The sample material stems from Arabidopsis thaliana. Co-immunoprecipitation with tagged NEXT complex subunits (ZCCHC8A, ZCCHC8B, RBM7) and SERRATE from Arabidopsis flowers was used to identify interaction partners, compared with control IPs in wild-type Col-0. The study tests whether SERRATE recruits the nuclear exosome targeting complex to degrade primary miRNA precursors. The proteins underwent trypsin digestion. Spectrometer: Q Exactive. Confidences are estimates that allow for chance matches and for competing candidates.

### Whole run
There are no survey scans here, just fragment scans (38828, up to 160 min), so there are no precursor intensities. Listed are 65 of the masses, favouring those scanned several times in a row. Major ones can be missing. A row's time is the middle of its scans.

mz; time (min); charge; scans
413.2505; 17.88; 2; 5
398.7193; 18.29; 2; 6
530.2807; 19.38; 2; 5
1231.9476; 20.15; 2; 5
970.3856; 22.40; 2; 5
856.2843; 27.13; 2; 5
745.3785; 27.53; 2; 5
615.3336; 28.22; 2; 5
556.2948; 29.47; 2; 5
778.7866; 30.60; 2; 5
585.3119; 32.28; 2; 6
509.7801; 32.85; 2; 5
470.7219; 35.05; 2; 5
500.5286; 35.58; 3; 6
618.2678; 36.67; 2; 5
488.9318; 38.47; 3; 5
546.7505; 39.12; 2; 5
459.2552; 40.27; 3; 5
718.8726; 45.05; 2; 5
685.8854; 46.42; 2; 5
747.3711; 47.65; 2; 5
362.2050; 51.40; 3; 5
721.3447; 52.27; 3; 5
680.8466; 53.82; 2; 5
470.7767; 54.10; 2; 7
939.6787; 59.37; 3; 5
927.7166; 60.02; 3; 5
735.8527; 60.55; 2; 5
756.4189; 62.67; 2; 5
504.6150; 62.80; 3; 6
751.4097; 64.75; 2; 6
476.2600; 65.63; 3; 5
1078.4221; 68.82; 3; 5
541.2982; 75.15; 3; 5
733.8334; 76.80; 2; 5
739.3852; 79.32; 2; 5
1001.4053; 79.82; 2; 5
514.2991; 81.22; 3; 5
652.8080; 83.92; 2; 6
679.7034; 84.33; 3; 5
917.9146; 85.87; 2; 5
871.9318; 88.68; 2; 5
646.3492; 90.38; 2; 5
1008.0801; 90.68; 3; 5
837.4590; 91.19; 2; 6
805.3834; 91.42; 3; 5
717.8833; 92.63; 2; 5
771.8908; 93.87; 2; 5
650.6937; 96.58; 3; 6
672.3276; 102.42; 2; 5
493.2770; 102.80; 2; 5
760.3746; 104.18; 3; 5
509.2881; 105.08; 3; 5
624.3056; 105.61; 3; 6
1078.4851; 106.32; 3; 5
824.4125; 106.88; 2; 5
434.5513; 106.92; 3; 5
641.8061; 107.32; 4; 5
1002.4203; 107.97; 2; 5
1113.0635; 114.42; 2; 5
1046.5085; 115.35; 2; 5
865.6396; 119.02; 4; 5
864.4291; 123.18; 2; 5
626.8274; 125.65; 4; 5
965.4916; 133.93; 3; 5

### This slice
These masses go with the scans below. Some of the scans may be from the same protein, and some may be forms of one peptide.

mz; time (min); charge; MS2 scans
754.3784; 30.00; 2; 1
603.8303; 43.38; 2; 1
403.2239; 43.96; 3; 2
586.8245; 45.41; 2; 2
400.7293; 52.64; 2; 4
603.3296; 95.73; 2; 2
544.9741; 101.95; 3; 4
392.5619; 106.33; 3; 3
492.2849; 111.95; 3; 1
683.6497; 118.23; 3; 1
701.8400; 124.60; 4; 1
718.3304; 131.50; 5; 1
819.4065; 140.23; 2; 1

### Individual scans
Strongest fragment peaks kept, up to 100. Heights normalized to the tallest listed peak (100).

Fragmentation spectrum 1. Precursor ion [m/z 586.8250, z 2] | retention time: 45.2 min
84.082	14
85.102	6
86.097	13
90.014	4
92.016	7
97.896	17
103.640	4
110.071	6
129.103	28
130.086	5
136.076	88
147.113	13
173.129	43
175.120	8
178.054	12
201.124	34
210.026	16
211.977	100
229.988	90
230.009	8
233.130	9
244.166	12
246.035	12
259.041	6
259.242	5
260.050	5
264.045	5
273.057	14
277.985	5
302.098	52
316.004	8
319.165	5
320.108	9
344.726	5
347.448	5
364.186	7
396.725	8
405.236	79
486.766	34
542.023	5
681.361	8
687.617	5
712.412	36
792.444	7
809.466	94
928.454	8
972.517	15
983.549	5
Proposed peptide: SLYPPRPTNK, probability 90%
Protein: Protein DUF642 L-GALACTONO-1,4-LACTONE-RESPONSIVE GENE 2 (DGR2, Q94F20)
Peaks accounted for: 147.113 y1; 712.412 y6; 809.466 y7; 405.236 y7^2+; 972.517 y8; 486.766 y8^2+; 201.124 b2; 364.186 b3; 129.103 y1-H2O; 130.086 y1-NH3; 792.444 y7-NH3; 396.725 y7-NH3^2+; 173.129 a2; 84.082 immonium K-NH3; 86.097 immonium L/I; 136.076 immonium Y

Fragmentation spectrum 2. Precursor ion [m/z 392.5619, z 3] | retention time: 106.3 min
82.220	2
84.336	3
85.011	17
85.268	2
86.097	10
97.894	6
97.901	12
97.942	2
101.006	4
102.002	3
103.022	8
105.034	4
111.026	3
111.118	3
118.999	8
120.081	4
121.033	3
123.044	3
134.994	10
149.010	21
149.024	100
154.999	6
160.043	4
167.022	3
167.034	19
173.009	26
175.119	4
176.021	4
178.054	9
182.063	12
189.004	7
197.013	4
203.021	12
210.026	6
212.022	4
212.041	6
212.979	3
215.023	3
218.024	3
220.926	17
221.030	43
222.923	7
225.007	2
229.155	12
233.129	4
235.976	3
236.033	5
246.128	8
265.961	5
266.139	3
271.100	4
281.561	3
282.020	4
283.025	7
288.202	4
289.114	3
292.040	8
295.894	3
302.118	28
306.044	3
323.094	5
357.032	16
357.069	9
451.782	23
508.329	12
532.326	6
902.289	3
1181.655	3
Proposed peptide: C(cam)ITRLPFLR, probability 90%
Protein: Leucine-rich repeat-containing N-terminal plant-type domain-containing protein (AN1_LOCUS13511, A0A654F948)
Peaks accounted for: 175.119 y1; 288.202 y2; 532.326 y4; 451.782 y7^2+; 508.329 y8^2+; 266.139 b4^2+; 246.128 a2; 86.097 immonium L/I; 120.081 immonium F

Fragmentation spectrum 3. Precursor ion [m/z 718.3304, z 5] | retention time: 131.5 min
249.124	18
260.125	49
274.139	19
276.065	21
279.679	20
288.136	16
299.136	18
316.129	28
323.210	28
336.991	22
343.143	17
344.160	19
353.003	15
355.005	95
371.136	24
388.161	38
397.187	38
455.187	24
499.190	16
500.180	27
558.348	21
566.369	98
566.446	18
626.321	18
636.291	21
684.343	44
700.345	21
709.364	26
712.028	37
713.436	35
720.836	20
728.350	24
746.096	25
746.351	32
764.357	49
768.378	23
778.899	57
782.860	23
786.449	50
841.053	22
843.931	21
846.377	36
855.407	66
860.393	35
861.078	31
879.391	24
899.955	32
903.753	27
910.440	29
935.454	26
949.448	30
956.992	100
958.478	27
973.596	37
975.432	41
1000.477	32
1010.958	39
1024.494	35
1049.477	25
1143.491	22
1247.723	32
Proposed peptide: no reliable match

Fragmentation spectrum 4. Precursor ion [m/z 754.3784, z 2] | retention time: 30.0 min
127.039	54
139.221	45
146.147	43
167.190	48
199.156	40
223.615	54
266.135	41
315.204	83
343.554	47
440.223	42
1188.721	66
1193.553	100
Proposed peptide: none found

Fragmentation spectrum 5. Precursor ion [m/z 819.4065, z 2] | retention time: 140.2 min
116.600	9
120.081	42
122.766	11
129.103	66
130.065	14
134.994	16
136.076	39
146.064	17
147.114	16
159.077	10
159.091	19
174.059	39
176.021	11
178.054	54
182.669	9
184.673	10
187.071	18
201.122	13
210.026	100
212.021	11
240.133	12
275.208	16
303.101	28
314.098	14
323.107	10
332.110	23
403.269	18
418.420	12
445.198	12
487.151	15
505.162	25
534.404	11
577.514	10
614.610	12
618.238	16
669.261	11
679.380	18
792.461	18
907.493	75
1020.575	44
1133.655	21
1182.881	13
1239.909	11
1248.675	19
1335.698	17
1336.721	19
Proposed peptide: (ac)-MESDLIDLFEGAKK, probability 99%
Protein: Transcription elongation factor TFIIS (TFIIS, Q9ZVH8)
Peaks accounted for: 147.114 y1; 275.208 y2; 403.269 y4; 679.380 y6; 792.461 y7; 907.493 y8; 1020.575 y9; 1133.655 y10; 1248.675 y11; 1335.698 y12; 174.059 b1; 303.101 b2; 505.162 b4; 618.238 b5; 129.103 y1-H2O; 487.151 b4-H2O; 146.064 a1; 159.077 internal EG-CO; 187.071 internal EG; 314.098 internal ESD-H2O; 332.110 internal ESD; 120.081 immonium F

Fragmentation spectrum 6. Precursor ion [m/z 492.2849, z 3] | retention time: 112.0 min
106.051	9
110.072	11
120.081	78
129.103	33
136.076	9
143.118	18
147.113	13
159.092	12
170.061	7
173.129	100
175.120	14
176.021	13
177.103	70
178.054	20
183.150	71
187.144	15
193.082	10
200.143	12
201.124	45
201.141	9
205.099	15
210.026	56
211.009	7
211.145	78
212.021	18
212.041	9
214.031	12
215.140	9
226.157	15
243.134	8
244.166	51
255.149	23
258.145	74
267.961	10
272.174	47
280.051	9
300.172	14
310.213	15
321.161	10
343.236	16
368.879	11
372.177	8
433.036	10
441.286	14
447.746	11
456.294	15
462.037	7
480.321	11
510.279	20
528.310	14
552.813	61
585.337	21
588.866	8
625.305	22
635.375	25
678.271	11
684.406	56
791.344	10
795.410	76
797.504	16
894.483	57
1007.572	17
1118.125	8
Proposed peptide: SLGIPLVGLDTHPR, probability 99%
Protein: Probable ribose-5-phosphate isomerase 3, chloroplastic (RPI3, Q9S726)
Peaks accounted for: 175.120 y1; 272.174 y2; 510.279 y4; 625.305 y5; 795.410 y7; 894.483 y8; 447.746 y8^2+; 1007.572 y9; 552.813 y10^2+; 201.124 b2; 258.145 b3; 255.149 y2-NH3; 173.129 a2; 310.213 internal PLV; 480.321 internal PLVGL; 110.072 immonium H

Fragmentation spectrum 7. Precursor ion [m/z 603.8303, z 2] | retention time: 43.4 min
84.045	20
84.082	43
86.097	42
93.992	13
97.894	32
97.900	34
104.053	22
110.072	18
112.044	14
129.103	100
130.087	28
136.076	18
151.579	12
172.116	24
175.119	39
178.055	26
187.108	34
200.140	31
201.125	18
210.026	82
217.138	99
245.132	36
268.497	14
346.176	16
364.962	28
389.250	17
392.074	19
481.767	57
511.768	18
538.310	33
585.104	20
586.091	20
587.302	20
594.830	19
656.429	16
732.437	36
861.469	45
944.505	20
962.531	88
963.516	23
Proposed peptide: MLTETNKTLR, probability 99%
Protein: Developmental protein SEPALLATA 3 (SEP3, O22456)
Peaks accounted for: 175.119 y1; 389.250 y3; 732.437 y6; 962.531 y8; 481.767 y8^2+; 538.310 y9^2+; 245.132 b2; 346.176 b3; 217.138 a2; 594.830 parent-H2O^2+; 84.045 immonium E-H2O; 84.082 immonium K-NH3; 86.097 immonium L/I; 104.053 immonium M

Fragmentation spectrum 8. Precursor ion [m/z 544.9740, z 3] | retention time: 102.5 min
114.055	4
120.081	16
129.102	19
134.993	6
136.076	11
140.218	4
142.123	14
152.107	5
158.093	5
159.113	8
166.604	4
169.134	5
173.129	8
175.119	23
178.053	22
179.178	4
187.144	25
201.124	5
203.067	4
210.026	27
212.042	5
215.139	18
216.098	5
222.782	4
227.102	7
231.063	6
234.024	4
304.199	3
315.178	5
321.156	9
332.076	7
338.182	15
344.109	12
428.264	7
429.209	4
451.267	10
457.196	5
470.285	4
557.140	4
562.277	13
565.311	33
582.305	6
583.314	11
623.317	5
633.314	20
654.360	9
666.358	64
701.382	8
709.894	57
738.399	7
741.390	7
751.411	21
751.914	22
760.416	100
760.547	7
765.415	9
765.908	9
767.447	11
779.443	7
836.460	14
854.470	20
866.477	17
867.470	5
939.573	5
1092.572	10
Proposed peptide: ITGRIPESLTNIYR, probability 99%
Protein: Leucine-rich repeat-containing N-terminal plant-type domain-containing protein (AN1_LOCUS13511, A0A654F948)
Peaks accounted for: 175.119 y1; 338.182 y2; 451.267 y3; 565.311 y4; 666.358 y5; 779.443 y6; 866.477 y7; 1092.572 y9; 709.894 y12^2+; 760.416 y13^2+; 215.139 b2; 428.264 b4; 767.447 b7; 854.470 b8; 158.093 y1-NH3; 321.156 y2-NH3; 701.382 y12-NH3^2+; 751.411 y13-H2O^2+; 836.460 b8-H2O; 583.314 b11-NH3^2+; 187.144 a2; 173.129 internal SL-CO; 201.124 internal SL; 216.098 internal TN; 227.102 internal PE; 315.178 internal TGR; 136.076 immonium Y; 751.914 y13-H2O^2+ isotope

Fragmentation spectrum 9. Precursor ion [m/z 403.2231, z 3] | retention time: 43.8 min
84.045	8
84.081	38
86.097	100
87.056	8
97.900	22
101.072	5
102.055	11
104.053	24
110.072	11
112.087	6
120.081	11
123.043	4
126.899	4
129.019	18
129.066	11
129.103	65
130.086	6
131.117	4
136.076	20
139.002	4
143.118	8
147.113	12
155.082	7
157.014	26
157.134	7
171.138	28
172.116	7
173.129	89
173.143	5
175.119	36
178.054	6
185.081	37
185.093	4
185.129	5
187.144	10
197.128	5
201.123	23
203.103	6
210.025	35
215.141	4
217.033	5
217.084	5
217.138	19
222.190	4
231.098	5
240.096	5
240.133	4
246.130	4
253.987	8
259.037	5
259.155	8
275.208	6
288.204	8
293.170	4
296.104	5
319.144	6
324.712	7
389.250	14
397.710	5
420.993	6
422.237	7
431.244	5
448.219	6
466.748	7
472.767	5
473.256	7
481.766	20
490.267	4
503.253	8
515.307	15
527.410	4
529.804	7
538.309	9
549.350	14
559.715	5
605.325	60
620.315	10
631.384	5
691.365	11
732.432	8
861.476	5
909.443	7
Proposed peptide: MLTETNKTLR picked at isotope +1, probability 99%
Protein: Developmental protein SEPALLATA 3 (SEP3, O22456)
Peaks accounted for: 175.119 y1; 288.204 y2; 389.250 y3; 631.384 y5; 732.432 y6; 861.476 y7; 431.244 y7^2+; 481.766 y8^2+; 538.309 y9^2+; 422.237 y7-H2O^2+; 472.767 y8-H2O^2+; 473.256 y8-NH3^2+; 529.804 y9-NH3^2+; 217.138 a2; 84.045 immonium E-H2O; 84.081 immonium K-NH3; 86.097 immonium L/I; 87.056 immonium N; 102.055 immonium E; 104.053 immonium M; 112.087 immonium R-NH3

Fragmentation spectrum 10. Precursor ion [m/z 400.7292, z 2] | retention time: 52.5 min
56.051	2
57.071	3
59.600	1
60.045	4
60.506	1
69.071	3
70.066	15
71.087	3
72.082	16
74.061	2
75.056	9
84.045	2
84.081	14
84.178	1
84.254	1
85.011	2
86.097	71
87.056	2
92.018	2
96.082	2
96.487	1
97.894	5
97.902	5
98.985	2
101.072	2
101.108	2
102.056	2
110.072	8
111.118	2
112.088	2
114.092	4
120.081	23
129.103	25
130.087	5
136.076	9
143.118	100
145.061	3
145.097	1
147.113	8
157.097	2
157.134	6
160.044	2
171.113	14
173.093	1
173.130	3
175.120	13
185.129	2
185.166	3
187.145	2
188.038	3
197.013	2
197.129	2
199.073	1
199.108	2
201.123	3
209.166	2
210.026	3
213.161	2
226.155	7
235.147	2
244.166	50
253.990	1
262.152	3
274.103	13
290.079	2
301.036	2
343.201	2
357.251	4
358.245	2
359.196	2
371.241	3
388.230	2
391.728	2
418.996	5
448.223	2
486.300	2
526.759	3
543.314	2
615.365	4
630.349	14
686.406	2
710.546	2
Proposed peptide: GISGEIPK, probability 99%
Protein: Leucine-rich repeat-containing N-terminal plant-type domain-containing protein (AN1_LOCUS13511, A0A654F948)
Peaks accounted for: 147.113 y1; 244.166 y2; 357.251 y3; 486.300 y4; 543.314 y5; 630.349 y6; 171.113 b2; 129.103 y1-H2O; 130.087 y1-NH3; 226.155 y2-H2O; 143.118 a2; 391.728 parent-H2O^2+; 145.061 internal SG; 173.130 internal IS-CO; 201.123 internal IS; 274.103 internal SGE; 60.045 immonium S; 70.066 immonium P; 84.045 immonium E-H2O; 84.081 immonium K-NH3; 86.097 immonium L/I; 101.108 immonium K; 102.056 immonium E

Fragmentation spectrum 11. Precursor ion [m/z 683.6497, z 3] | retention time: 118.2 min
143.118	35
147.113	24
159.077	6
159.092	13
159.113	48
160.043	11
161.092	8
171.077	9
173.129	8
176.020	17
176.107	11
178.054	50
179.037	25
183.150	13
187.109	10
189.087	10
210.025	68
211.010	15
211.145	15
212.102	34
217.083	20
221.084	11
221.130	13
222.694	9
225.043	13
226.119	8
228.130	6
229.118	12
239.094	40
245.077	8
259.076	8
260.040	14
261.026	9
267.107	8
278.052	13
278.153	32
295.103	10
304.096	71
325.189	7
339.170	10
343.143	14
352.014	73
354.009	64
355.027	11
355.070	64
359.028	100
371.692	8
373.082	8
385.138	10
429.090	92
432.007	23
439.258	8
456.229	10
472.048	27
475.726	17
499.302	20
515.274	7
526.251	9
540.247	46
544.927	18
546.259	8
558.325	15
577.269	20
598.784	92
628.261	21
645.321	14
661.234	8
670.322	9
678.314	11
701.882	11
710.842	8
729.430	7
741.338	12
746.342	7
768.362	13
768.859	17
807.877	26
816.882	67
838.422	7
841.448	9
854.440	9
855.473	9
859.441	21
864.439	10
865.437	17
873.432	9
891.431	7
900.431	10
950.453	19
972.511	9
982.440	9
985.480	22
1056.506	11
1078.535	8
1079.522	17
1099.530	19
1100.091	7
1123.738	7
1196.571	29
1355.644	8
Proposed peptide: DGMLPN(deam)GDFELGPKPSDMK, probability 90%
Protein: Protein DUF642 L-GALACTONO-1,4-LACTONE-RESPONSIVE GENE 2 (DGR2, Q94F20) (or a close relative)
Peaks accounted for: 147.113 y1; 278.153 y2; 577.269 y5; 859.441 y8; 972.511 y9; 710.842 y13^2+; 768.362 y14^2+; 816.882 y15^2+; 873.432 y16^2+; 304.096 b3; 807.877 y15-H2O^2+; 768.859 y14^2+ isotope

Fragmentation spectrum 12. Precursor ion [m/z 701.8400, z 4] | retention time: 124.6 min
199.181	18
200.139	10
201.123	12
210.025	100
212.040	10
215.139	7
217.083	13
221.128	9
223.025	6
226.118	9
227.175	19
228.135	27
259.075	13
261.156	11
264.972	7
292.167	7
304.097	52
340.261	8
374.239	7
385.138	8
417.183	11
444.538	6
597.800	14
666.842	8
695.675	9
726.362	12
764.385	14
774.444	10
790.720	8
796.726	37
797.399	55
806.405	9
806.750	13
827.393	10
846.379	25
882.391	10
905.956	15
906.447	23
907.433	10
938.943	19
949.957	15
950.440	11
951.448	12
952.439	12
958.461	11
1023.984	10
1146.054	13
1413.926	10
Proposed peptide: DGMLPN(deam)GDFELGPKPSDMKGTEILNK, probability 85%
Protein: Protein DUF642 L-GALACTONO-1,4-LACTONE-RESPONSIVE GENE 2 (DGR2, Q94F20)
Peaks accounted for: 261.156 y2; 374.239 y3; 774.444 y7; 666.842 y12^2+; 1146.054 y21^2+; 764.385 y21^3+; 796.726 y22^3+; 304.097 b3; 417.183 b4; 385.138 internal PN(deam)GD

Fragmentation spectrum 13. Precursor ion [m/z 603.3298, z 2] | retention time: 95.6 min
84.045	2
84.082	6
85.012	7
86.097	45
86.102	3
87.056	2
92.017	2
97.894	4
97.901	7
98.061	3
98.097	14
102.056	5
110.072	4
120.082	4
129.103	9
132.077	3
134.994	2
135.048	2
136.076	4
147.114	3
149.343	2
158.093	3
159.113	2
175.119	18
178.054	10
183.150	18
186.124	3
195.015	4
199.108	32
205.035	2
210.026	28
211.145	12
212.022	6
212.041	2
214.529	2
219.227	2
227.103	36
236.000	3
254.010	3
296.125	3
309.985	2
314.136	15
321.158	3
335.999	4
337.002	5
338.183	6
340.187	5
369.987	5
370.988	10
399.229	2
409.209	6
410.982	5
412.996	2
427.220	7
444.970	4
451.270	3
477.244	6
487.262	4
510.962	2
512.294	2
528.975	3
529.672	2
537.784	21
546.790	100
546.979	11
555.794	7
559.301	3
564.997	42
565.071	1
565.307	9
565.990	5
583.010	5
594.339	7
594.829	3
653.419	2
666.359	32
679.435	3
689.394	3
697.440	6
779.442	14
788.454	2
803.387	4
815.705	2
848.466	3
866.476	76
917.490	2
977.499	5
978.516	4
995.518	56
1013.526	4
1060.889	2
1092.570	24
Compared with scan 8, this peptide measures about 427.26 Da lighter. The peaks in common include scan 8's y1, y2, y3, y4, y5, y6, y7 and y9. Shifted by that mass, divided by the ion's charge: scan 8's b7 to 340.187 (b3 here), b8 to 427.220 (b4 here), y13^2+ to 546.790 (y9^2+ here).
Proposed peptide: IPESLTNIYR, probability 99%
Protein: Leucine-rich repeat-containing N-terminal plant-type domain-containing protein (AN1_LOCUS13511, A0A654F948)
Peaks accounted for: 175.119 y1; 338.183 y2; 451.270 y3; 565.307 y4; 666.359 y5; 779.442 y6; 866.476 y7; 995.518 y8; 1092.570 y9; 546.790 y9^2+; 211.145 b2; 340.187 b3; 427.220 b4; 158.093 y1-NH3; 321.158 y2-NH3; 848.466 y7-H2O; 977.499 y8-H2O; 537.784 y9-H2O^2+; 409.209 b4-H2O; 1013.526 b9-H2O; 183.150 a2; 199.108 internal PE-CO; 227.103 internal PE; 296.125 internal PES-H2O; 314.136 internal PES; 84.045 immonium E-H2O; 86.097 immonium L/I; 87.056 immonium N; 102.056 immonium E; 136.076 immonium Y

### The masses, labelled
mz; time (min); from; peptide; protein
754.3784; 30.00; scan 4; unassigned; -
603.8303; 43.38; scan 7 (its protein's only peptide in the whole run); MLTETNKTLR; SEP3 (rests on one peptide)
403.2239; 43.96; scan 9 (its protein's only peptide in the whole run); MLTETNKTLR picked at isotope +1; SEP3 (rests on one peptide)
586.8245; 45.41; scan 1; SLYPPRPTNK; DGR2
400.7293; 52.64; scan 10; GISGEIPK; Leucine-rich repeat-containing N-terminal plant-type domain-containing protein (A0A654F948)
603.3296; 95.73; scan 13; IPESLTNIYR; Leucine-rich repeat-containing N-terminal plant-type domain-containing protein (A0A654F948)
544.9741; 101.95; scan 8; ITGRIPESLTNIYR; Leucine-rich repeat-containing N-terminal plant-type domain-containing protein (A0A654F948)
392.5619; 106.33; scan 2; C(cam)ITRLPFLR; Leucine-rich repeat-containing N-terminal plant-type domain-containing protein (A0A654F948)
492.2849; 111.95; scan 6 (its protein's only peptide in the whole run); SLGIPLVGLDTHPR; RPI3 (rests on one peptide)
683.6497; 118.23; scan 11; DGMLPN(deam)GDFELGPKPSDMK; DGR2 (or a close relative)
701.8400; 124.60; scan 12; DGMLPN(deam)GDFELGPKPSDMKGTEILNK; DGR2
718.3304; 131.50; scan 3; unassigned; -
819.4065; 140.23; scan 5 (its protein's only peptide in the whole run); (ac)-MESDLIDLFEGAKK; TFIIS (rests on one peptide)

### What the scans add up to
- Scans 1, 11 and 12: 3 peptides of Protein DUF642 L-GALACTONO-1,4-LACTONE-RESPONSIVE GENE 2 (DGR2, Q94F20). These scans cover residues 28-53 and 186-195 of its 369 residues. 1 of the peptides could also come from a close relative.
- Scans 2, 8, 10 and 13: 4 peptides of Leucine-rich repeat-containing N-terminal plant-type domain-containing protein (AN1_LOCUS13511, A0A654F948). These scans cover residues 114-130 and 211-224 of its 365 residues.